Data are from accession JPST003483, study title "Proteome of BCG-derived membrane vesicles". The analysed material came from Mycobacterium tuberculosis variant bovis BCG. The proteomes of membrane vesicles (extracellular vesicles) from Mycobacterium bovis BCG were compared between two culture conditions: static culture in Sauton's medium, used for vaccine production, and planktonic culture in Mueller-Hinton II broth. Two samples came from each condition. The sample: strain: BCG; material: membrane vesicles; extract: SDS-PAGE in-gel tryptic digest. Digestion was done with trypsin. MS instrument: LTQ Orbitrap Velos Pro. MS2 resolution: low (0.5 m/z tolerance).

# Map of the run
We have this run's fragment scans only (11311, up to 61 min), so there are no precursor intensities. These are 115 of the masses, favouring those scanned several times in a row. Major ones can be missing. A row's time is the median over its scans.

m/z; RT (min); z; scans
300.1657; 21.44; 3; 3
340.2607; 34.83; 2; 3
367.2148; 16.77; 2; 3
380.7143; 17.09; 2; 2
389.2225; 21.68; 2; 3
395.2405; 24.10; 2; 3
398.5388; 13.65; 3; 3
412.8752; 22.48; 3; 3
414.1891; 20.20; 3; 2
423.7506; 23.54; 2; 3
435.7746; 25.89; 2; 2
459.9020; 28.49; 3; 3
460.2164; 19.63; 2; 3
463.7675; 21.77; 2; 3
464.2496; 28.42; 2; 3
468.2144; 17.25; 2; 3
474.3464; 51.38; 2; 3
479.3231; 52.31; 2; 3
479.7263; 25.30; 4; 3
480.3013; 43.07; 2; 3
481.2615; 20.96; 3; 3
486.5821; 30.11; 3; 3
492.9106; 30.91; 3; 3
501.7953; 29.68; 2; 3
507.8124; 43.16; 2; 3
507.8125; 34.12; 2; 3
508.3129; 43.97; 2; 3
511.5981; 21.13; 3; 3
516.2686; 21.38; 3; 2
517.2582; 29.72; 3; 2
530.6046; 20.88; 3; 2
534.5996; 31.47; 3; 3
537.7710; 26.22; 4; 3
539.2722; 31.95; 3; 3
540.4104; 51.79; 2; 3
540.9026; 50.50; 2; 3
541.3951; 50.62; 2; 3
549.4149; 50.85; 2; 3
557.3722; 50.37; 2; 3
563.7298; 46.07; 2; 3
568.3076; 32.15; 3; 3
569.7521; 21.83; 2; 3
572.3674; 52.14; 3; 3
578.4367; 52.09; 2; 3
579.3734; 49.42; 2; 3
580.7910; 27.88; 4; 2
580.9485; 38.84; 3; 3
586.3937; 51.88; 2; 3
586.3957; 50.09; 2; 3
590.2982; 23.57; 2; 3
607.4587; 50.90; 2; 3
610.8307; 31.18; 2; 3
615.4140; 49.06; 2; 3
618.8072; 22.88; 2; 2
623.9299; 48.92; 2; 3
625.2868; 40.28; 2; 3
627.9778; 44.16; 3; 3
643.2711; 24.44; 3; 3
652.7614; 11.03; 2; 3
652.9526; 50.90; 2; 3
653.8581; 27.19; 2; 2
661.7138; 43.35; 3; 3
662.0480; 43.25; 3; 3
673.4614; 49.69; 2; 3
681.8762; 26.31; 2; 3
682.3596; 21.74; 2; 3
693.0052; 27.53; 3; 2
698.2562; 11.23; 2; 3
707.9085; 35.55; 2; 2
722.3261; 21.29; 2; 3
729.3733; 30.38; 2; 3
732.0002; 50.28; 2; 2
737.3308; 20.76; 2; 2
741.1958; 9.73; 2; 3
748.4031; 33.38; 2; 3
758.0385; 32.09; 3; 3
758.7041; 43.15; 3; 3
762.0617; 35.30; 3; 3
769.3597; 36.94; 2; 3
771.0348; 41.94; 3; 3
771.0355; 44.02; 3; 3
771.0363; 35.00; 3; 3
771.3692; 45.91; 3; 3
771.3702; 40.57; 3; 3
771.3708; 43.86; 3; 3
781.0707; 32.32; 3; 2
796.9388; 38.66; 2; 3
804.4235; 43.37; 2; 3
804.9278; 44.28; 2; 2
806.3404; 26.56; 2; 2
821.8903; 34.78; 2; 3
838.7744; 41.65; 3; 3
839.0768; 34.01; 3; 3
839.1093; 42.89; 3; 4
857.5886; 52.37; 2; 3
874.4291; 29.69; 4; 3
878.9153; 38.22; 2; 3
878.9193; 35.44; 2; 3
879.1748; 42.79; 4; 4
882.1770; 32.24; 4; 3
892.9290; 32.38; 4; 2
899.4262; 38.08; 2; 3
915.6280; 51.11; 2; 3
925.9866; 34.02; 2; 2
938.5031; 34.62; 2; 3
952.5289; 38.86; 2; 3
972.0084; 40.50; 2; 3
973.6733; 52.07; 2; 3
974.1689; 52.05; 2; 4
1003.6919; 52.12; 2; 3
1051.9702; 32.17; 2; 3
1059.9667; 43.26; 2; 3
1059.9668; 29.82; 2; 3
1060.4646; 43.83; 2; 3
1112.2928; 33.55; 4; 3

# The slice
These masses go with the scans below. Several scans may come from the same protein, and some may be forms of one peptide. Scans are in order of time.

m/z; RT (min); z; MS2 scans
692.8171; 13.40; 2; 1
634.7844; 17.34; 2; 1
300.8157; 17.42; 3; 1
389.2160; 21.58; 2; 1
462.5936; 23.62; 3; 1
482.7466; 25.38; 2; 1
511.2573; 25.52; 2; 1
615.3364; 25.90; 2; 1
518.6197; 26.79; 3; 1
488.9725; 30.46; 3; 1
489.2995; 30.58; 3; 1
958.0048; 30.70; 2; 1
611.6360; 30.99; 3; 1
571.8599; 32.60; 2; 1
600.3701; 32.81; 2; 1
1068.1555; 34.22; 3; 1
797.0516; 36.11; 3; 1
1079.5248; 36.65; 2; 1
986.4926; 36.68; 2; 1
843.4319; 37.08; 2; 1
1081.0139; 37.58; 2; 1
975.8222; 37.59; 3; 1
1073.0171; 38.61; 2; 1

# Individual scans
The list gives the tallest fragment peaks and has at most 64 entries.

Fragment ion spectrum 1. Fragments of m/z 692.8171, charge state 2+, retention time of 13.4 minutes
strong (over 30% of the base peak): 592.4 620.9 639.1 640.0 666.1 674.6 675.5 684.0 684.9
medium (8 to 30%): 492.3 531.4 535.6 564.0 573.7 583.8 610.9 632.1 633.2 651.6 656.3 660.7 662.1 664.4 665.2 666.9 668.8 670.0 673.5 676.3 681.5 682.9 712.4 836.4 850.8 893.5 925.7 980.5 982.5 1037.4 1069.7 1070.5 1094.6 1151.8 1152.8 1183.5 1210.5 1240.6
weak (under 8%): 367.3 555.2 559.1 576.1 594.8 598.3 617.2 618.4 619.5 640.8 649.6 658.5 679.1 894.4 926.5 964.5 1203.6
Suggested sequence: GSGGGSGGRYGSGGGSK [confident]
Protein: Keratin, type II cytoskeletal 2 epidermal (KRT2, P35908, Homo sapiens) (or a close relative), a common contaminant
Fragment annotation: 492.3 (y6); 531.4 (y7-H2O); 535.6 (y12++); 564.0 (y13++); 592.4 (y14++); 620.9 (y15++); 656.3 (b9-NH3); 664.4 (y16++); 673.5 (b9); 684.0 (prec-H2O++); 712.4 (y8); 836.4 (b10); 893.5 (b11); 894.4 (b11 M+1); 925.7 (y10); 964.5 (y11-H2O); 980.5 (b12); 982.5 (y11); 1037.4 (b13); 1069.7 (y12); 1070.5 (y12 M+1); 1094.6 (b14); 1151.8 (b15); 1152.8 (b15 M+1); 1183.5 (y14); 1240.6 (y15)

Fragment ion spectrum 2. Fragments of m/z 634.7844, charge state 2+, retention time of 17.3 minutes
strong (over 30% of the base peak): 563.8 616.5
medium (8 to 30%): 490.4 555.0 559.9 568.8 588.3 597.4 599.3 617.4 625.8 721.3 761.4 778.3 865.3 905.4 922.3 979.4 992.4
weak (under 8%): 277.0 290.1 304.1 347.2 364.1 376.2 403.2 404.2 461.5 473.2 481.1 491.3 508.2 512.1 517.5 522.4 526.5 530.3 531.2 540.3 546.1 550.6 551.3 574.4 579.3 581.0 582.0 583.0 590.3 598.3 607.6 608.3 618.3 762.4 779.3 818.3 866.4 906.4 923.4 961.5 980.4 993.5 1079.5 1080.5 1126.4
Suggested sequence: AAFGGSGGRGSSSGGG [confident]
Protein: Keratin, type II cytoskeletal 2 epidermal (KRT2, P35908, Homo sapiens) (or a close relative), a common contaminant
Fragment annotation: 277.0 (y4); 290.1 (b3); 347.2 (b4); 364.1 (y5); 376.2 (a5); 404.2 (b5); 473.2 (b6-H2O); 490.4 (y13++); 508.2 (y7); 530.3 (b7-H2O); 563.8 (y14++); 568.8 (b14++); 597.4 (b15++); 599.3 (y15++); 625.8 (prec-H2O++); 721.3 (y9); 761.4 (b9); 762.4 (b9 M+1); 778.3 (y10); 779.3 (y10 M+1); 818.3 (b10); 865.3 (y11); 866.4 (y11 M+1); 905.4 (b11); 906.4 (b11 M+1); 922.3 (y12); 923.4 (y12 M+1); 961.5 (y13-H2O); 979.4 (y13); 980.4 (y13 M+1); 992.4 (b12); 993.5 (b12 M+1); 1079.5 (b13); 1080.5 (b13 M+1); 1126.4 (y14)

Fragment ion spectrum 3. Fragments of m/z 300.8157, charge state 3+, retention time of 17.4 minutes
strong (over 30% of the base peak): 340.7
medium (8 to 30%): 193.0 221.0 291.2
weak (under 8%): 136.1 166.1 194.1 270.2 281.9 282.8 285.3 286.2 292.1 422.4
Suggested sequence: GYAYDRR [confident]
Protein: Proteasome subunit alpha (prcA, P9WHU1)
Fragment annotation: 193.0 (a2); 221.0 (b2); 281.9 (y6+++); 340.7 (y5++)

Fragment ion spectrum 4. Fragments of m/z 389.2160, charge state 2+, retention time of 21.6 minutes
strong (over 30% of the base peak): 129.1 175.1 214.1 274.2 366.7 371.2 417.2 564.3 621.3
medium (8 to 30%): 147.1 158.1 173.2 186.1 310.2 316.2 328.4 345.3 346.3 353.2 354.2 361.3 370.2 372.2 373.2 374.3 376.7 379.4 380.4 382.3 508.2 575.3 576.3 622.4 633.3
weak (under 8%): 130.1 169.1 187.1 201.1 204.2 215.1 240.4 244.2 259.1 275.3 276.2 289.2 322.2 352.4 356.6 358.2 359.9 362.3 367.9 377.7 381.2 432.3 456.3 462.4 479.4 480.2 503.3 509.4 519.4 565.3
Suggested sequence: [Carbamidomethyl]-VGFAAAGK [probable]
Protein: Proteasome subunit alpha (prcA, P9WHU1)
Fragment annotation: 129.1 (a1); 147.1 (y1); 186.1 (a2 or y2-H2O); 204.2 (y2); 214.1 (b2); 346.3 (y4); 361.3 (b3); 362.3 (b3 M+1); 417.2 (y5); 432.3 (b4); 503.3 (b5); 564.3 (y6); 565.3 (y6 M+1); 621.3 (y7); 622.4 (y7 M+1)

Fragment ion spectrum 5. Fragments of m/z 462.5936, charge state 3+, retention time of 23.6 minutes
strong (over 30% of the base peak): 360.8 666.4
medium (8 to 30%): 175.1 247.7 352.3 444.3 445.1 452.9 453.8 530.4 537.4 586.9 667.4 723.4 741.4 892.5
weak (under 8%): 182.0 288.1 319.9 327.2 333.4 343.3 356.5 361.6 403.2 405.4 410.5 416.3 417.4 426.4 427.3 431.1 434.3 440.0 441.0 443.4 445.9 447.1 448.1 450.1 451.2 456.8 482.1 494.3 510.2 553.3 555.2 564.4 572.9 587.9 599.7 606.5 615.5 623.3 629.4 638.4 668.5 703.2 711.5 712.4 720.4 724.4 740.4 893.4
Suggested sequence: GRLPLEPEYRR [confident]
Protein: Putative amidase AmiC (amiC, P9WQ95)
Fragment annotation: 175.1 (y1); 247.7 (y3++); 327.2 (b3); 360.8 (y5++); 494.3 (y3); 530.4 (y8++); 537.4 (b5); 586.9 (y9++); 623.3 (y4); 666.4 (b6); 667.4 (b6 M+1); 720.4 (y5); 892.5 (b8); 893.4 (b8 M+1)

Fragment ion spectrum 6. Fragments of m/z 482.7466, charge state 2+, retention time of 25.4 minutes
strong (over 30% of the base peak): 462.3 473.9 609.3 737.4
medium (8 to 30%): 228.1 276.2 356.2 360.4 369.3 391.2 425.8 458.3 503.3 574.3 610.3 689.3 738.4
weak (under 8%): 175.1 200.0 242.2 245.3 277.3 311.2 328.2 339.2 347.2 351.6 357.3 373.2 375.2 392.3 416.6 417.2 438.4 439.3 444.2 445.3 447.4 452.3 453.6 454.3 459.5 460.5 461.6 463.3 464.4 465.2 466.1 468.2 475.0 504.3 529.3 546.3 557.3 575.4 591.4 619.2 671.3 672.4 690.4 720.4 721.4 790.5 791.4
Suggested sequence: GGIQFADTR [confident]
Protein: Proteasome subunit alpha (prcA, P9WHU1)
Fragment annotation: 175.1 (y1); 228.1 (b3); 276.2 (y2); 339.2 (b4-NH3); 356.2 (b4); 357.3 (b4 M+1); 360.4 (y6-H2O++); 369.3 (y6++); 373.2 (y3-H2O); 391.2 (y3); 392.3 (y3 M+1); 425.8 (y7++); 444.2 (y4-H2O); 462.3 (y4); 463.3 (y4 M+1); 473.9 (prec-H2O++); 503.3 (b5); 504.3 (b5 M+1); 557.3 (b6-NH3); 574.3 (b6); 575.4 (b6 M+1); 609.3 (y5); 610.3 (y5 M+1); 671.3 (b7-H2O); 689.3 (b7); 690.4 (b7 M+1); 720.4 (y6-NH3); 721.4 (y6-NH3 M+1); 737.4 (y6); 738.4 (y6 M+1); 790.5 (b8); 791.4 (b8 M+1)

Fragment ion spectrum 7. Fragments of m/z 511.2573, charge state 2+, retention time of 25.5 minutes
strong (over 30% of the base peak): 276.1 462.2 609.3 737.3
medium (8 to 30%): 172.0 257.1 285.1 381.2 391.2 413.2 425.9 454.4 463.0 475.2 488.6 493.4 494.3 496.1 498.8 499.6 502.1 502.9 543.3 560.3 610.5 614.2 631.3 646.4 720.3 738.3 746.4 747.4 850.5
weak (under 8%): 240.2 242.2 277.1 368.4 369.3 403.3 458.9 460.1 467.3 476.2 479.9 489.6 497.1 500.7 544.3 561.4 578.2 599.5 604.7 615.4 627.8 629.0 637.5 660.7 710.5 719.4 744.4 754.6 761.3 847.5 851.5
Compared with scan 6, the neutral mass is about 57.02 Da heavier. Recurring here: that scan's y2, y3, y4, y5, y6, y6++ and y7++. Shifted by that mass: that scan's b3 to 285.1, b4 to 413.2, b5 to 560.3, b6 to 631.3, b7 to 746.4.
Suggested sequence: [Carbamidomethyl]-GGIQFADTR [probable]
Protein: Proteasome subunit alpha (prcA, P9WHU1)
Fragment annotation: 172.0 (b2); 257.1 (a3); 276.1 (y2); 285.1 (b3); 369.3 (y6++); 391.2 (y3); 413.2 (b4); 425.9 (y7++); 454.4 (y8++); 462.2 (y4); 543.3 (b5-NH3); 544.3 (b5-NH3 M+1); 560.3 (b5); 561.4 (b5 M+1); 609.3 (y5); 610.5 (y5 M+1); 631.3 (b6); 719.4 (y6-H2O); 720.3 (y6-NH3); 737.3 (y6); 738.3 (y6 M+1); 746.4 (b7); 747.4 (b7 M+1); 847.5 (b8); 850.5 (y7); 851.5 (y7 M+1)

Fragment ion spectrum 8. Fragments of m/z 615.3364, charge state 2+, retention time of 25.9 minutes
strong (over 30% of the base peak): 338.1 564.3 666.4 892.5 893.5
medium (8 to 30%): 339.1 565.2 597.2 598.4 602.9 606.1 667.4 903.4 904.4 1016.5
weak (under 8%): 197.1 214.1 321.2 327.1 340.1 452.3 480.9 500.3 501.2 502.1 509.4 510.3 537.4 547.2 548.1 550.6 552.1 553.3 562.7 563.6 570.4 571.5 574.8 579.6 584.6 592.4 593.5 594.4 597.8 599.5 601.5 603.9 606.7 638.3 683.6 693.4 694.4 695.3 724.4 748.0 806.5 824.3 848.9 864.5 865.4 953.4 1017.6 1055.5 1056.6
Relative to scan 5, the neutral mass is about 156.10 Da lighter. Recurring here: scan 5's b3, b5, b6 and b8. Moved by the same mass: scan 5's y3 to 338.1 (y2 here), y5 to 564.3 (y4 here).
Suggested sequence: GRLPLEPEYR [confident]
Protein: Putative amidase AmiC (amiC, P9WQ95)
Fragment annotation: 197.1 (b2-NH3); 214.1 (b2); 321.2 (y2-NH3); 327.1 (b3); 338.1 (y2); 537.4 (b5); 547.2 (y4-NH3); 564.3 (y4); 565.2 (y4 M+1); 606.1 (prec-H2O++); 666.4 (b6); 667.4 (b6 M+1); 864.5 (a8); 892.5 (b8); 893.5 (b8 M+1); 903.4 (y7); 904.4 (y7 M+1); 1016.5 (y8); 1017.6 (y8 M+1); 1055.5 (b9); 1056.6 (b9 M+1)

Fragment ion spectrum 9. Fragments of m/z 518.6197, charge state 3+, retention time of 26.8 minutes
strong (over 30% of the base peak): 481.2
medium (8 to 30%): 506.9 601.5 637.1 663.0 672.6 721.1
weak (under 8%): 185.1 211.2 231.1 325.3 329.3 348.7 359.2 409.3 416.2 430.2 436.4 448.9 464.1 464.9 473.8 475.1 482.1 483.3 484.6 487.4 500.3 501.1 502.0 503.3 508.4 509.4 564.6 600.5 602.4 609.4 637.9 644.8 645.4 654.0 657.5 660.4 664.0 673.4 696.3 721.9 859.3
Suggested sequence: IPAAC[Carbamidomethyl]N[Deamidated]GLVGLKPSR [probable]
Protein: Putative amidase AmiC (amiC, P9WQ95)
Fragment annotation: 359.2 (y3); 464.1 (y9++); 481.2 (y14+++); 487.4 (y4); 601.5 (y11++); 637.1 (y12++); 657.5 (y6); 672.6 (y13++); 721.1 (y14++)

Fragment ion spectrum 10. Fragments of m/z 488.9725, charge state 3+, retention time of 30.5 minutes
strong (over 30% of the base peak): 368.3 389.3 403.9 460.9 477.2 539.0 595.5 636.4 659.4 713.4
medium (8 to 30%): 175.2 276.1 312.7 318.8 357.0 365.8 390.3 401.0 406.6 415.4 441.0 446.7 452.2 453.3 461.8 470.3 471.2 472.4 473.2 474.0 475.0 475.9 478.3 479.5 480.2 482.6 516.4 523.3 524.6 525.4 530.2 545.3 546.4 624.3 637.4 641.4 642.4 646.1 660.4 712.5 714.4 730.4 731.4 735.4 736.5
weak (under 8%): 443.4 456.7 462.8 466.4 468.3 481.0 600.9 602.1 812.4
Suggested sequence: RLPVGIVANGVLTR [confident]
Protein: Putative amidase AmiC (amiC, P9WQ95)
Fragment annotation: 175.2 (y1); 276.1 (y2); 318.8 (b6++); 365.8 (y7++); 368.3 (b7++); 389.3 (y3); 390.3 (y3 M+1); 403.9 (b8++); 415.4 (y8++); 460.9 (b9++); 466.4 (b4); 470.3 (y4-H2O); 471.2 (y4-NH3); 523.3 (b5); 539.0 (b11++); 545.3 (y5); 546.4 (y5 M+1); 595.5 (b12++); 636.4 (b6); 637.4 (b6 M+1); 646.1 (b13++ or y13-H2O++); 659.4 (y6); 660.4 (y6 M+1); 730.4 (y7); 731.4 (y7 M+1); 735.4 (b7); 736.5 (b7 M+1); 812.4 (y8-NH3)

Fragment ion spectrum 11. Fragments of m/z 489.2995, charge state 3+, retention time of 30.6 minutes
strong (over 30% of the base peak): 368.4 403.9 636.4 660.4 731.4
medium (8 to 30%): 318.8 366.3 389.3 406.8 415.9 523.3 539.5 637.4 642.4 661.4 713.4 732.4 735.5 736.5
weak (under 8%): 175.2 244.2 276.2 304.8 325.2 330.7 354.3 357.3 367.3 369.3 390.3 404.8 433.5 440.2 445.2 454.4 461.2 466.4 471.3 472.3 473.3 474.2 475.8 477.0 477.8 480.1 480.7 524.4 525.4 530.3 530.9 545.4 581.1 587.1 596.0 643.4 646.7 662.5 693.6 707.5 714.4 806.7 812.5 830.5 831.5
Compared with scan 10, the neutral mass is about 0.98 Da heavier. The peaks in common include that scan's b7, b7++, b8++, y1, y2, y3, y5 and y8++.
Suggested sequence: RLPVGIVAN[Deamidated]GVLTR [confident]
Protein: Putative amidase AmiC (amiC, P9WQ95)
Fragment annotation: 175.2 (y1); 276.2 (y2); 318.8 (b6++); 330.7 (y6++); 366.3 (y7++); 368.4 (b7++); 389.3 (y3); 390.3 (y3 M+1); 403.9 (b8++); 406.8 (y8-H2O++); 415.9 (y8++); 466.4 (b4); 471.3 (y4-NH3); 523.3 (b5); 524.4 (b5 M+1); 539.5 (b11++); 545.4 (y5); 596.0 (b12++); 636.4 (b6); 637.4 (b6 M+1); 642.4 (y6-H2O); 660.4 (y6); 661.4 (y6 M+1); 713.4 (y7-H2O); 731.4 (y7); 732.4 (y7 M+1); 735.5 (b7); 736.5 (b7 M+1); 806.7 (b8); 812.5 (y8-H2O); 830.5 (y8); 831.5 (y8 M+1)

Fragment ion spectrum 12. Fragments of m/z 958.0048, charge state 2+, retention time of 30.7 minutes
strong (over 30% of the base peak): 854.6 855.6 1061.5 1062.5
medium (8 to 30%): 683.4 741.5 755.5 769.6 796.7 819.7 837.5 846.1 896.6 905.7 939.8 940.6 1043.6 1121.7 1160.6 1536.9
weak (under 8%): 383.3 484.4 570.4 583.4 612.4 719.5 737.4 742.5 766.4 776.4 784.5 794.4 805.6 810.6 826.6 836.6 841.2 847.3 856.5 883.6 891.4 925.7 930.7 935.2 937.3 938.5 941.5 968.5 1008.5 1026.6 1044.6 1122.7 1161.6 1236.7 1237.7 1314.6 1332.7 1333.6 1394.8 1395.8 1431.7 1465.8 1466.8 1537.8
Suggested sequence: IKEIVGDVPGIDSAAATATS [confident]
Protein: U0002a (Q50448)
Fragment annotation: 484.4 (b4); 583.4 (b5); 612.4 (a6); 737.4 (b7-H2O); 755.5 (b7); 776.4 (y9-H2O); 794.4 (y9); 819.7 (b17++); 826.6 (a8); 836.6 (b8-H2O); 837.5 (b8-NH3); 846.1 (b18-H2O++); 854.6 (b8); 855.6 (b8 M+1); 896.6 (b19-H2O++); 905.7 (b19++); 1008.5 (b10); 1043.6 (y12-H2O); 1044.6 (y12-H2O M+1); 1061.5 (y12); 1062.5 (y12 M+1); 1121.7 (b11); 1122.7 (b11 M+1); 1160.6 (y13); 1161.6 (y13 M+1); 1236.7 (b12); 1237.7 (b12 M+1); 1332.7 (y15); 1333.6 (y15 M+1); 1394.8 (b14); 1395.8 (b14 M+1); 1431.7 (y16); 1465.8 (b15); 1466.8 (b15 M+1); 1536.9 (b16); 1537.8 (b16 M+1)

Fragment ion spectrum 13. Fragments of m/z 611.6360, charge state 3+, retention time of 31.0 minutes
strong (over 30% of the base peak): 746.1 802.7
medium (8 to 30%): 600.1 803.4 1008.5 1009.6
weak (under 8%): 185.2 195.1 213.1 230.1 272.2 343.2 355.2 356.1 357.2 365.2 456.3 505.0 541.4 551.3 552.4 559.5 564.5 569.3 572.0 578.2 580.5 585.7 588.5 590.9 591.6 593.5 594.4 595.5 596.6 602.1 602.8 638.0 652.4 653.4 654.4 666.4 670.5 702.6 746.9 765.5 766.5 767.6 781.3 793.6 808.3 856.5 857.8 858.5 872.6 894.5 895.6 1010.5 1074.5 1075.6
Suggested sequence: TQLSEFGFSAVAEH[Carbamidomethyl]PR [possible]; TQLSEFGFSAVAE[Carbamidomethyl]HPR [unlikely]
The doubt is over which residue is modified.
Protein: Putative amidase AmiC (amiC, P9WQ95), if the peptide is right
Fragment annotation for the first candidate: 230.1 (b2); 272.2 (y2); 343.2 (b3); 564.5 (y10++); 638.0 (y11++); 702.6 (y12++); 746.1 (y13++); 765.5 (y6); 766.5 (y6 M+1); 802.7 (y14++)

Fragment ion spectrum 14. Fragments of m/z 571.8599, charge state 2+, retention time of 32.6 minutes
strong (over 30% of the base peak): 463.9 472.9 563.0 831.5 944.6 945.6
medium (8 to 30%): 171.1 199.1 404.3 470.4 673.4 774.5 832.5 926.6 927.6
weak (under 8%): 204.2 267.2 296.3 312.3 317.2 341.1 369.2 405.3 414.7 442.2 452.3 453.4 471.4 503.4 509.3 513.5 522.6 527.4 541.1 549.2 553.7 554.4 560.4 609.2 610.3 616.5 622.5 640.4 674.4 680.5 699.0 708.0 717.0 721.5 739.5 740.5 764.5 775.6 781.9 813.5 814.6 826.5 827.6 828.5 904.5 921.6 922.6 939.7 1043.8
Suggested sequence: VVLGTGLVSLGK [confident]
Protein: Putative amidase AmiC (amiC, P9WQ95)
Fragment annotation: 171.1 (a2); 199.1 (b2); 204.2 (y2); 312.3 (b3); 317.2 (y3); 369.2 (b4); 404.3 (y4); 405.3 (y4 M+1); 452.3 (b5-H2O); 453.4 (b5-H2O M+1); 463.9 (y10-H2O++); 470.4 (b5); 471.4 (b5 M+1); 472.9 (y10++); 503.4 (y5); 509.3 (b6-H2O); 527.4 (b6); 563.0 (prec-H2O++); 616.5 (y6); 622.5 (b7-H2O); 640.4 (b7); 673.4 (y7); 674.4 (y7 M+1); 721.5 (b8-H2O); 739.5 (b8); 740.5 (b8 M+1); 774.5 (y8); 775.6 (y8 M+1); 813.5 (y9-H2O); 826.5 (b9); 831.5 (y9); 832.5 (y9 M+1); 921.6 (b10-H2O); 922.6 (b10-H2O M+1); 926.6 (y10-H2O); 944.6 (y10); 945.6 (y10 M+1)

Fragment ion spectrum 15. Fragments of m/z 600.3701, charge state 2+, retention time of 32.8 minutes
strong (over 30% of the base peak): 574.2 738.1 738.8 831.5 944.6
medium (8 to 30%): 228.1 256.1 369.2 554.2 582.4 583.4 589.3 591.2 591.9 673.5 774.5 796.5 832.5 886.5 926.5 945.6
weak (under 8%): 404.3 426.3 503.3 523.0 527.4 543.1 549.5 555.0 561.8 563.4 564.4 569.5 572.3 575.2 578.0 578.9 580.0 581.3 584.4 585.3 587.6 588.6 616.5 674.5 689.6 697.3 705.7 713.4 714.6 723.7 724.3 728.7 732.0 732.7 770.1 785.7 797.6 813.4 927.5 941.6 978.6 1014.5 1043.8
Relative to scan 14, the neutral mass is about 57.02 Da heavier. Shared peaks include scan 14's y4, y5, y6, y7, y8, y9 and y10. Shifted by that mass: that scan's b2 to 256.1, b3 to 369.2, b4 to 426.3, b5 to 527.4, b6 to 584.4.
Suggested sequence: [Carbamidomethyl]-VVLGTGLVSLGK [probable]
Protein: Putative amidase AmiC (amiC, P9WQ95)
Fragment annotation: 228.1 (a2); 256.1 (b2); 369.2 (b3); 404.3 (y4); 426.3 (b4); 503.3 (y5); 527.4 (b5); 584.4 (b6); 591.2 (prec-H2O++); 616.5 (y6); 673.5 (y7); 674.5 (y7 M+1); 697.3 (b7); 774.5 (y8); 796.5 (b8); 797.6 (b8 M+1); 813.4 (y9-H2O); 831.5 (y9); 832.5 (y9 M+1); 926.5 (y10-H2O); 944.6 (y10); 945.6 (y10 M+1); 978.6 (b10-H2O); 1043.8 (y11)

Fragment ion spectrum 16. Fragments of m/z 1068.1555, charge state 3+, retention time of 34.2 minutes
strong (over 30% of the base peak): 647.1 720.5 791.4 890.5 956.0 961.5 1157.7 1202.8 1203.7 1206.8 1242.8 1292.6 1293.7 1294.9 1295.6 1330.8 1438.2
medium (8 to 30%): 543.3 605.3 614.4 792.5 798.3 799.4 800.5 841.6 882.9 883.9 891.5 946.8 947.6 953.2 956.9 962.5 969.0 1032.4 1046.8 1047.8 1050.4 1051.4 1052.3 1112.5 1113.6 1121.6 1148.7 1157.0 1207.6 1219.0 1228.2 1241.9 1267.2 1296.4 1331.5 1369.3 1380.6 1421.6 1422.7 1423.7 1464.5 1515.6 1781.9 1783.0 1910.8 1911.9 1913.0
Suggested sequence: DNVDVAGQPSMHGTDAWEPYAAVADSEITR [confident]
Protein: Putative amidase AmiC (amiC, P9WQ95)
Fragment annotation: 543.3 (b5); 605.3 (y5); 614.4 (b6); 647.1 (y12++); 720.5 (y6); 791.4 (y7); 792.5 (y7 M+1); 798.3 (b16++); 799.4 (b8); 800.5 (b8 M+1); 890.5 (y8); 956.0 (b18++); 961.5 (y9); 962.5 (y9 M+1); 1112.5 (b21-H2O++); 1121.6 (b21++); 1157.0 (b22++); 1202.8 (y22++); 1206.8 (b23++); 1241.9 (b24++); 1292.6 (y12); 1293.7 (y12 M+1); 1330.8 (y25++); 1380.6 (y26++); 1421.6 (y13); 1422.7 (y13 M+1); 1464.5 (b28++); 1781.9 (b17); 1783.0 (b17 M+1); 1910.8 (b18)

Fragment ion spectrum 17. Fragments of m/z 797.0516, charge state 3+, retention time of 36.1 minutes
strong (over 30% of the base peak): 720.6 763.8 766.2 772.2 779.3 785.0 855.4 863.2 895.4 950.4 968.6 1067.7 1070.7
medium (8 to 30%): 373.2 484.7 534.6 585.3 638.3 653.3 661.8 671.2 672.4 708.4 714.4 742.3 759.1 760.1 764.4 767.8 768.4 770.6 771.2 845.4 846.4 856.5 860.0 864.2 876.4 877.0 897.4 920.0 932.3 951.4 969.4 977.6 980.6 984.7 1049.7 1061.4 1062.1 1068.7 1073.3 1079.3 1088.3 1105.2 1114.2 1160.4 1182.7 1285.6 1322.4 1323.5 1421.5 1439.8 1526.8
Suggested sequence: ITGSALQALLVDQESPQSDGESSG [probable]
Protein: Proteasome subunit alpha (prcA, P9WHU1)
Fragment annotation: 638.3 (y7); 653.3 (b7-H2O); 671.2 (b7); 714.4 (a8); 720.6 (b14++); 742.3 (b8); 763.8 (b15++); 766.2 (y8); 845.4 (y9-H2O); 846.4 (y9-H2O M+1); 855.4 (b9); 856.5 (b9 M+1); 863.2 (y9); 864.2 (y9 M+1); 876.4 (b17++); 920.0 (b18++); 932.3 (y10-H2O); 950.4 (y10); 951.4 (y10 M+1); 968.6 (b10); 969.4 (b10 M+1); 977.6 (b19++); 1061.4 (y11-H2O or b21-H2O++); 1067.7 (b11); 1068.7 (b11 M+1); 1070.7 (b21++); 1079.3 (y11); 1105.2 (b22-H2O++); 1114.2 (b22++); 1182.7 (b12); 1322.4 (y13); 1323.5 (y13 M+1); 1421.5 (y14); 1439.8 (b14); 1526.8 (b15)

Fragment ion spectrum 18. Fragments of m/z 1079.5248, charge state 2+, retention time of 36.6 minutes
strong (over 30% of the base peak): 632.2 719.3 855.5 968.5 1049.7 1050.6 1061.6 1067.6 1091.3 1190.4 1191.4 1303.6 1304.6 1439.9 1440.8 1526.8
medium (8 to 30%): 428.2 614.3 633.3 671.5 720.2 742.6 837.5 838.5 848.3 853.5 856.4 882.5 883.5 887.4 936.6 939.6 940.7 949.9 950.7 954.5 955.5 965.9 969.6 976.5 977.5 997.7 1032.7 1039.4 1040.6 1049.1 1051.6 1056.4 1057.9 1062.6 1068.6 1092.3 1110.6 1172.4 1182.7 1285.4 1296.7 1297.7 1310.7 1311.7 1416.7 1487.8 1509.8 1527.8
Relative to scan 17, the neutral mass is about 231.10 Da lighter. The peaks in common include scan 17's b7, b8, b9, b10, b11, b12, b14 and b15. Shifted by that mass: that scan's y9 to 632.2 (y6 here), y10 to 719.3 (y7 here), y11 to 848.3 (y8 here), y13 to 1091.3 (y10 here), y14 to 1190.4 (y11 here).
Suggested sequence: ITGSALQALLVDQESPQSDGE [probable]
Protein: Proteasome subunit alpha (prcA, P9WHU1)
Fragment annotation: 614.3 (y6-H2O); 632.2 (y6); 633.3 (y6 M+1); 671.5 (b7); 719.3 (y7); 720.2 (y7 M+1); 742.6 (b8); 837.5 (b9-H2O); 848.3 (y8); 855.5 (b9); 856.4 (b9 M+1); 950.7 (b10-H2O); 968.5 (b10); 969.6 (b10 M+1); 976.5 (y9); 977.5 (y9 M+1); 1049.7 (b11-H2O); 1050.6 (b11-H2O M+1); 1067.6 (b11); 1068.6 (b11 M+1); 1091.3 (y10); 1092.3 (y10 M+1); 1172.4 (y11-H2O); 1182.7 (b12); 1190.4 (y11); 1191.4 (y11 M+1); 1303.6 (y12); 1304.6 (y12 M+1); 1310.7 (b13); 1311.7 (b13 M+1); 1416.7 (y13); 1439.9 (b14); 1440.8 (b14 M+1); 1487.8 (y14); 1509.8 (b15-NH3); 1526.8 (b15); 1527.8 (b15 M+1)

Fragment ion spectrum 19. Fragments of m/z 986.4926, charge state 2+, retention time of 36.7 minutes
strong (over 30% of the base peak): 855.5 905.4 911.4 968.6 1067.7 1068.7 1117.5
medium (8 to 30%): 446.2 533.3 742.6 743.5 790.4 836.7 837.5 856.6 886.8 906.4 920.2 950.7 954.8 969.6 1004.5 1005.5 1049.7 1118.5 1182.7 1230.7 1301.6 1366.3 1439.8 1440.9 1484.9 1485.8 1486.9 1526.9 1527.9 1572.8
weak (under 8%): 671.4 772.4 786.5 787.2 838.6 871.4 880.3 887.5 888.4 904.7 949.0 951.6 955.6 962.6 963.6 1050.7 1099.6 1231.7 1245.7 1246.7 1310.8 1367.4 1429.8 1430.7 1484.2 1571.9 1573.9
Relative to scan 18, this peptide measures about 186.06 Da lighter. Shared peaks include scan 18's b8, b9, b10, b11, b12, b13, b14 and b15. Moved by the same mass: scan 18's y6 to 446.2 (y4 here), y7 to 533.3 (y5 here), y9 to 790.4 (y7 here), y10 to 905.4 (y8 here), y11 to 1004.5 (y9 here).
Suggested sequence: ITGSALQALLVDQESPQSD [confident]
Protein: Proteasome subunit alpha (prcA, P9WHU1)
Fragment annotation: 446.2 (y4); 533.3 (y5); 671.4 (b7); 742.6 (b8); 772.4 (y7-H2O); 790.4 (y7); 855.5 (b9); 856.6 (b9 M+1); 905.4 (y8); 906.4 (y8 M+1); 950.7 (b10-H2O); 968.6 (b10); 969.6 (b10 M+1); 1004.5 (y9); 1005.5 (y9 M+1); 1049.7 (b11-H2O); 1067.7 (b11); 1068.7 (b11 M+1); 1099.6 (y10-H2O); 1117.5 (y10); 1118.5 (y10 M+1); 1182.7 (b12); 1230.7 (y11); 1231.7 (y11 M+1); 1301.6 (y12); 1310.8 (b13); 1429.8 (y13); 1430.7 (y13 M+1); 1439.8 (b14); 1440.9 (b14 M+1); 1526.9 (b15); 1527.9 (b15 M+1)

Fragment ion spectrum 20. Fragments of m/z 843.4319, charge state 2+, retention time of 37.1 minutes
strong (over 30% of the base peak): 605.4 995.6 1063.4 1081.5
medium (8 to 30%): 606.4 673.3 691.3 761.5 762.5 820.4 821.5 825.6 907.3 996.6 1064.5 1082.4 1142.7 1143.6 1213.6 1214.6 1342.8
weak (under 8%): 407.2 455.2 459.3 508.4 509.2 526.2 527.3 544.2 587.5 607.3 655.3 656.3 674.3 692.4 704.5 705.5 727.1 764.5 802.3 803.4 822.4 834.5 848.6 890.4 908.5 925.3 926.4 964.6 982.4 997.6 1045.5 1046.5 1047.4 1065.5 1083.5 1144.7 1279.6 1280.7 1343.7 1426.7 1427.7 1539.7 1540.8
Suggested sequence: GTGQEAFFSGVPTFIK [confident]
Protein: Putative amidase AmiC (amiC, P9WQ95)
Fragment annotation: 407.2 (y3); 455.2 (b5-H2O); 508.4 (y4); 526.2 (b6-H2O); 544.2 (b6); 605.4 (y5); 606.4 (y5 M+1); 673.3 (b7-H2O); 691.3 (b7); 692.4 (b7 M+1); 704.5 (y6); 705.5 (y6 M+1); 761.5 (y7); 762.5 (y7 M+1); 764.5 (y14++); 820.4 (b8-H2O); 821.5 (b8-H2O M+1); 834.5 (prec-H2O++); 848.6 (y8); 907.3 (b9-H2O); 925.3 (b9); 926.4 (b9 M+1); 982.4 (b10); 995.6 (y9); 996.6 (y9 M+1); 1063.4 (b11-H2O); 1081.5 (b11); 1082.4 (b11 M+1); 1142.7 (y10); 1143.6 (y10 M+1); 1213.6 (y11); 1214.6 (y11 M+1); 1279.6 (b13); 1280.7 (b13 M+1); 1342.8 (y12); 1343.7 (y12 M+1); 1426.7 (b14); 1427.7 (b14 M+1); 1539.7 (b15); 1540.8 (b15 M+1)

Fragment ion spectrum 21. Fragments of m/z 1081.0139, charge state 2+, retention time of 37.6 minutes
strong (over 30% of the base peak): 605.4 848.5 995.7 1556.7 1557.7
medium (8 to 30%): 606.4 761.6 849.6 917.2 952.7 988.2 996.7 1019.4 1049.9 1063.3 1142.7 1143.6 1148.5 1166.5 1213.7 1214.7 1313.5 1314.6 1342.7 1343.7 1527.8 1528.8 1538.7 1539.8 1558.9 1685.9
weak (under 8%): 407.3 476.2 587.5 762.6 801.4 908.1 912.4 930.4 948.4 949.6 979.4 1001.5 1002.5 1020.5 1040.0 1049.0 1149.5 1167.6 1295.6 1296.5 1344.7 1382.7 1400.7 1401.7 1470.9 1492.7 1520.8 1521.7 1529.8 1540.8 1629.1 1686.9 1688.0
Against scan 20, the neutral mass is about 475.16 Da heavier. The peaks in common include scan 20's y3, y5, y7, y8, y9, y10, y11 and y12. Moved by the same mass: that scan's b6 to 1019.4 (b11 here), b7 to 1166.5 (b12 here), b9 to 1400.7 (b14 here), b11 to 1556.7 (b16 here).
Suggested sequence: DAAAM[Oxidation]GTGQEAFFSGVPTFIK [confident]
Protein: Putative amidase AmiC (amiC, P9WQ95)
Fragment annotation: 407.3 (y3); 476.2 (b5); 587.5 (y5-H2O); 605.4 (y5); 606.4 (y5 M+1); 761.6 (y7); 762.6 (y7 M+1); 801.4 (b9-H2O); 848.5 (y8); 849.6 (y8 M+1); 917.2 (y17++); 930.4 (b10-H2O); 948.4 (b10); 949.6 (b10 M+1); 952.7 (y18++); 988.2 (y19++); 995.7 (y9); 996.7 (y9 M+1); 1001.5 (b11-H2O); 1019.4 (b11); 1020.5 (b11 M+1); 1142.7 (y10); 1143.6 (y10 M+1); 1148.5 (b12-H2O); 1166.5 (b12); 1167.6 (b12 M+1); 1213.7 (y11); 1214.7 (y11 M+1); 1295.6 (b13-H2O); 1313.5 (b13); 1314.6 (b13 M+1); 1342.7 (y12); 1343.7 (y12 M+1); 1382.7 (b14-H2O); 1400.7 (b14); 1401.7 (b14 M+1); 1470.9 (y13); 1527.8 (y14); 1528.8 (y14 M+1); 1538.7 (b16-H2O); 1539.8 (b16-H2O M+1); 1556.7 (b16); 1557.7 (b16 M+1); 1685.9 (y16); 1686.9 (y16 M+1)

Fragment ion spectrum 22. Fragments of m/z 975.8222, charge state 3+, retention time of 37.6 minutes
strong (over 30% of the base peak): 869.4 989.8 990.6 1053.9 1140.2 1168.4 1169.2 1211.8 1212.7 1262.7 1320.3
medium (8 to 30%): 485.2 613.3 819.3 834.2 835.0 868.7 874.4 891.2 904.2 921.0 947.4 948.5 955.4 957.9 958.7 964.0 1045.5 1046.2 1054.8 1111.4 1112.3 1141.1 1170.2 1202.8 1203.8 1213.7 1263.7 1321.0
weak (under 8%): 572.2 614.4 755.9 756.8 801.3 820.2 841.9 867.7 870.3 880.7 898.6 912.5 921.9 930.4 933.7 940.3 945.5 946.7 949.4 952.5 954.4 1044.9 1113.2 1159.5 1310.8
Suggested sequence: AGSADTSGGDQ[Deamidated]PTLGVASLEVAVLDANRPR [likely]; AGSADTSGGDQPTLGVASLEVAVLDAN[Deamidated]RPR [unlikely]
The doubt is over which residue is modified.
Protein: Proteasome subunit alpha (prcA, P9WHU1), if the peptide is right
Fragment annotation for the first candidate: 485.2 (b6-H2O); 572.2 (b7-H2O); 613.3 (y5); 755.9 (y14++); 801.3 (b10-H2O); 819.3 (b10); 820.2 (b10 M+1); 834.2 (y16++); 880.7 (y26+++); 904.2 (y27+++); 930.4 (b11-H2O); 957.9 (b21++); 989.8 (y19++); 1045.5 (b12); 1053.9 (y20++); 1140.2 (y22++); 1168.4 (y23++); 1211.8 (y24++); 1262.7 (y25++); 1320.3 (y26++)

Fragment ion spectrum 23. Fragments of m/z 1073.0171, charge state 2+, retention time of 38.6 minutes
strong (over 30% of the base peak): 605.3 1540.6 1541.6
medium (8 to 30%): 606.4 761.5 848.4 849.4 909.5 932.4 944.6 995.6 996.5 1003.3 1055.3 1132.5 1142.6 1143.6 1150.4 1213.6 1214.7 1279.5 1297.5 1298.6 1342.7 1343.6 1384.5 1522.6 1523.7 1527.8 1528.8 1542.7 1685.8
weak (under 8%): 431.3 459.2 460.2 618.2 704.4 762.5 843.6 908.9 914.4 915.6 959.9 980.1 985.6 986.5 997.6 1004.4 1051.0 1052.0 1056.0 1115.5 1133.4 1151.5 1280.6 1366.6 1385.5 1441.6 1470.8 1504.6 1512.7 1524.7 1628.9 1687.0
Against scan 21, this peptide measures about 15.99 Da lighter. Recurring here: that scan's y8, y9, y10, y11, y12, y13, y14 and y16. Moved by the same mass: that scan's b10 to 932.4, b11 to 1003.3, b12 to 1150.4, b13 to 1297.5, b14 to 1384.5.
Suggested sequence: DAAAMGTGQEAFFSGVPTFIK [confident]
Protein: Putative amidase AmiC (amiC, P9WQ95)
Fragment annotation: 605.3 (y5); 606.4 (y5 M+1); 618.2 (b7); 704.4 (y6); 761.5 (y7); 762.5 (y7 M+1); 843.6 (y16++); 848.4 (y8); 849.4 (y8 M+1); 908.9 (y17++); 914.4 (b10-H2O); 932.4 (b10); 944.6 (y18++); 980.1 (y19++); 995.6 (y9); 996.5 (y9 M+1); 1003.3 (b11); 1004.4 (b11 M+1); 1132.5 (b12-H2O); 1142.6 (y10); 1143.6 (y10 M+1); 1150.4 (b12); 1151.5 (b12 M+1); 1213.6 (y11); 1214.7 (y11 M+1); 1279.5 (b13-H2O); 1297.5 (b13); 1298.6 (b13 M+1); 1342.7 (y12); 1343.6 (y12 M+1); 1366.6 (b14-H2O); 1384.5 (b14); 1385.5 (b14 M+1); 1441.6 (b15); 1470.8 (y13); 1512.7 (a16); 1522.6 (b16-H2O); 1523.7 (b16-NH3); 1524.7 (b16-NH3 M+1); 1527.8 (y14); 1528.8 (y14 M+1); 1540.6 (b16); 1541.6 (b16 M+1); 1628.9 (y15); 1685.8 (y16)

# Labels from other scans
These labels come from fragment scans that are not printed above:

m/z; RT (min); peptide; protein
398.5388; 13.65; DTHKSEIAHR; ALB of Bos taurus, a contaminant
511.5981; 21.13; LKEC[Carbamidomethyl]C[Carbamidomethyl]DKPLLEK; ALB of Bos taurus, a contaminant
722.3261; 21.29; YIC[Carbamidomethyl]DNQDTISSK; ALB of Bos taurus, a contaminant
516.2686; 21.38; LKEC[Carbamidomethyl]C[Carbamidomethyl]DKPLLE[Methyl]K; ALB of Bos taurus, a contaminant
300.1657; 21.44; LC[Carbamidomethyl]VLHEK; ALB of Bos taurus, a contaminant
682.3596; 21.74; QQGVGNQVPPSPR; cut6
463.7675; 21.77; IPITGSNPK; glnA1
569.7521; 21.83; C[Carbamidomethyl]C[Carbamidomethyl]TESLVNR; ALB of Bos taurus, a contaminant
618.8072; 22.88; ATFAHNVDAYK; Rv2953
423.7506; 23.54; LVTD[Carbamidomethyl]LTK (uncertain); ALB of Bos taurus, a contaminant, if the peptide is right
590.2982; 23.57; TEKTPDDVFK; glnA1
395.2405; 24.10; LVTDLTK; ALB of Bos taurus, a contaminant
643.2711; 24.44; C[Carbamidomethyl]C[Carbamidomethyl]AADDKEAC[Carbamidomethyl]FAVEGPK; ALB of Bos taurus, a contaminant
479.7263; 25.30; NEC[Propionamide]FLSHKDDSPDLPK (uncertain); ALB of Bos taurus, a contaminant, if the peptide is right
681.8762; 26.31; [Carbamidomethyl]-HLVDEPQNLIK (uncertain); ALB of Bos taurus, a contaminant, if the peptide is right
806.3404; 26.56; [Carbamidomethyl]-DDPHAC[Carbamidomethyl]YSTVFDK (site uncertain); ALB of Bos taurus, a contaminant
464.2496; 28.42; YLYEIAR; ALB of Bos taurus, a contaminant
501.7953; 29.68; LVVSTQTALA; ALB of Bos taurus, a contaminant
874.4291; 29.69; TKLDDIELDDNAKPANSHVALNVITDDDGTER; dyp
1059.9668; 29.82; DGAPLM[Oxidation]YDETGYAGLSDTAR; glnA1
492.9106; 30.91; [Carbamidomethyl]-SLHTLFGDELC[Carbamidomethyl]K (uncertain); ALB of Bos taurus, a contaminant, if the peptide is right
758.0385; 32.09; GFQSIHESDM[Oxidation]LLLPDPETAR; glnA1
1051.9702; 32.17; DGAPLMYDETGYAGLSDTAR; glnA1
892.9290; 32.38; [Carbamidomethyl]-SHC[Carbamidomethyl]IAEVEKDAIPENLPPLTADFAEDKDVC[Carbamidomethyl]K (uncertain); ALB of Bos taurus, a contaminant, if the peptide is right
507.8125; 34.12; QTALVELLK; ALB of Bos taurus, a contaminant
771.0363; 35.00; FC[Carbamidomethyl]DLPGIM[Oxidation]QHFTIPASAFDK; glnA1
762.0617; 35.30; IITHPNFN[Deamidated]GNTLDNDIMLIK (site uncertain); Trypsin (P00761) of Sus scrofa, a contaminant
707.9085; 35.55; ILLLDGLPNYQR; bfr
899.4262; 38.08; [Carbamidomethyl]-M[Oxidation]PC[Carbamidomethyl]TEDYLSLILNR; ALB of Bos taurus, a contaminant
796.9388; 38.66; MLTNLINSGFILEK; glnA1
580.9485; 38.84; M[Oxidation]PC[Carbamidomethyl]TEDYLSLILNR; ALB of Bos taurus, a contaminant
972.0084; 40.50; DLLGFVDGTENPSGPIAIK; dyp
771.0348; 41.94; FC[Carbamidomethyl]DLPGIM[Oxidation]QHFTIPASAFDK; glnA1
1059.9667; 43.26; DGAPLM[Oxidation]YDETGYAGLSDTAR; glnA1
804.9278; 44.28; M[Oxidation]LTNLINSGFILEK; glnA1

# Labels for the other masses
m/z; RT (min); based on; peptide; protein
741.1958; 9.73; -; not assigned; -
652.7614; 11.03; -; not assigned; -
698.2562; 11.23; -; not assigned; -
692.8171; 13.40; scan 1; GSGGGSGGRYGSGGGSK; KRT2 of Homo sapiens (or a close relative), a contaminant
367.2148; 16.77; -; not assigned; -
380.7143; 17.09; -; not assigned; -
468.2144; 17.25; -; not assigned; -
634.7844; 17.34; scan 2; AAFGGSGGRGSSSGGG; KRT2 of Homo sapiens (or a close relative), a contaminant
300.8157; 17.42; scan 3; GYAYDRR; prcA
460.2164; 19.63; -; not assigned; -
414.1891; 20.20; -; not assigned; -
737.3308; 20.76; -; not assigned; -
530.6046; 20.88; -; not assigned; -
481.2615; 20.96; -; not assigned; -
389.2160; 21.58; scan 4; [Carbamidomethyl]-VGFAAAGK; prcA
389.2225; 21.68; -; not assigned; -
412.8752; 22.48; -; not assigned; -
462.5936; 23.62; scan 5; GRLPLEPEYRR; amiC
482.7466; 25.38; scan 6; GGIQFADTR; prcA
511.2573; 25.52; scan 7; [Carbamidomethyl]-GGIQFADTR; prcA
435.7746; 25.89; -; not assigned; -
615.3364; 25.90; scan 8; GRLPLEPEYR; amiC
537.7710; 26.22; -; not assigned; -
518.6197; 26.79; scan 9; IPAAC[Carbamidomethyl]N[Deamidated]GLVGLKPSR; amiC
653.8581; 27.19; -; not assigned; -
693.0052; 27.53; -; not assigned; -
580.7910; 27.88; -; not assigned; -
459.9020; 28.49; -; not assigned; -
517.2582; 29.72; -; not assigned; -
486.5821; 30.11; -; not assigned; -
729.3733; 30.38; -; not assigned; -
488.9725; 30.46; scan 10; RLPVGIVANGVLTR; amiC
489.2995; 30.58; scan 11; RLPVGIVAN[Deamidated]GVLTR; amiC
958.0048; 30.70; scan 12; IKEIVGDVPGIDSAAATATS; U0002a (Q50448)
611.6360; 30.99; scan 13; TQLSEFGFSAVAEH[Carbamidomethyl]PR (uncertain); amiC, if the peptide is right
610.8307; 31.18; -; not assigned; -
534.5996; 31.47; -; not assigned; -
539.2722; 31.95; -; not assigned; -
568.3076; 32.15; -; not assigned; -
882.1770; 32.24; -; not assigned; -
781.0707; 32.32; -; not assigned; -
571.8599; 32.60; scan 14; VVLGTGLVSLGK; amiC
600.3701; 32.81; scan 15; [Carbamidomethyl]-VVLGTGLVSLGK; amiC
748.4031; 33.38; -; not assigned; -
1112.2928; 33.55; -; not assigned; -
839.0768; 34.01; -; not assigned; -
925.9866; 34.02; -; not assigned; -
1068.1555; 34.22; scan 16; DNVDVAGQPSMHGTDAWEPYAAVADSEITR; amiC
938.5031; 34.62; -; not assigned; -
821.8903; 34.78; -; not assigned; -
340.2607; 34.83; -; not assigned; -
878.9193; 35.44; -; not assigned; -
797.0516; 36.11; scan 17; ITGSALQALLVDQESPQSDGESSG; prcA
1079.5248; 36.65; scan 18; ITGSALQALLVDQESPQSDGE; prcA
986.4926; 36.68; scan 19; ITGSALQALLVDQESPQSD; prcA
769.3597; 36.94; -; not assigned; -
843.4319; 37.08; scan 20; GTGQEAFFSGVPTFIK; amiC
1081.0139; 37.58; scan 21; DAAAM[Oxidation]GTGQEAFFSGVPTFIK; amiC
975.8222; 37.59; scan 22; AGSADTSGGDQ[Deamidated]PTLGVASLEVAVLDANRPR (uncertain); prcA, if the peptide is right
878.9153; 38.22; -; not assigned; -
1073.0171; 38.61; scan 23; DAAAMGTGQEAFFSGVPTFIK; amiC
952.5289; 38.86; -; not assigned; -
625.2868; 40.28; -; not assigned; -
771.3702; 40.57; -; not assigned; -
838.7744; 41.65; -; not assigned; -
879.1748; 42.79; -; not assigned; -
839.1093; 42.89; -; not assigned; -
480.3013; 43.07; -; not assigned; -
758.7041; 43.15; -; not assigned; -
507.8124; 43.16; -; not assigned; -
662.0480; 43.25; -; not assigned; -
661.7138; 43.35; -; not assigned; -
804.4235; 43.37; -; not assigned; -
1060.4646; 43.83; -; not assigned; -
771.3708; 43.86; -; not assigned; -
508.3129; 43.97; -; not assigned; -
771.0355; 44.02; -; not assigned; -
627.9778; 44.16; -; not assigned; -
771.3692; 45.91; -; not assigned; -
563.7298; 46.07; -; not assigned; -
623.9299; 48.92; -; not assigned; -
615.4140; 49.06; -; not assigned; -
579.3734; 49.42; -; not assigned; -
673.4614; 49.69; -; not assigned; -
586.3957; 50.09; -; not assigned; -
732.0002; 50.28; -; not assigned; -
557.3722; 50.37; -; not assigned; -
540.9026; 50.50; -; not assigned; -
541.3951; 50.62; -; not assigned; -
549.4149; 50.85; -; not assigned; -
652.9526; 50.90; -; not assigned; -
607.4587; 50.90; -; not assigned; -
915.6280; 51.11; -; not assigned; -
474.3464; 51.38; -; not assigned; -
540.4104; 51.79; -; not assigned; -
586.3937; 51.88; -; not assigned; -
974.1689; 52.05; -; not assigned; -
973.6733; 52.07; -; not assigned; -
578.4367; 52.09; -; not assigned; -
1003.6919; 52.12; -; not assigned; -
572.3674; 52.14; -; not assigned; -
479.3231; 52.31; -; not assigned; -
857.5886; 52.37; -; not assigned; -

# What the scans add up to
- Scans 1 and 2: 2 peptides of Keratin, type II cytoskeletal 2 epidermal (KRT2, P35908, Homo sapiens), a common contaminant. These scans cover residues 516-531 and 564-580 of its 639 residues.
- Scans 3, 4, 6, 7, 17, 18 and 19: 6 peptides of Proteasome subunit alpha (prcA, P9WHU1). These scans cover residues 60-67, 77-92 and 225-248 of its 248 residues. Scan 22 may belong here too.
- Scans 5, 8, 9, 10, 11, 14, 15, 16, 20, 21 and 23: 8 peptides of Putative amidase AmiC (amiC, P9WQ95). These scans cover residues 62-124 and 184-222 of its 473 residues. Scan 13 may belong here too.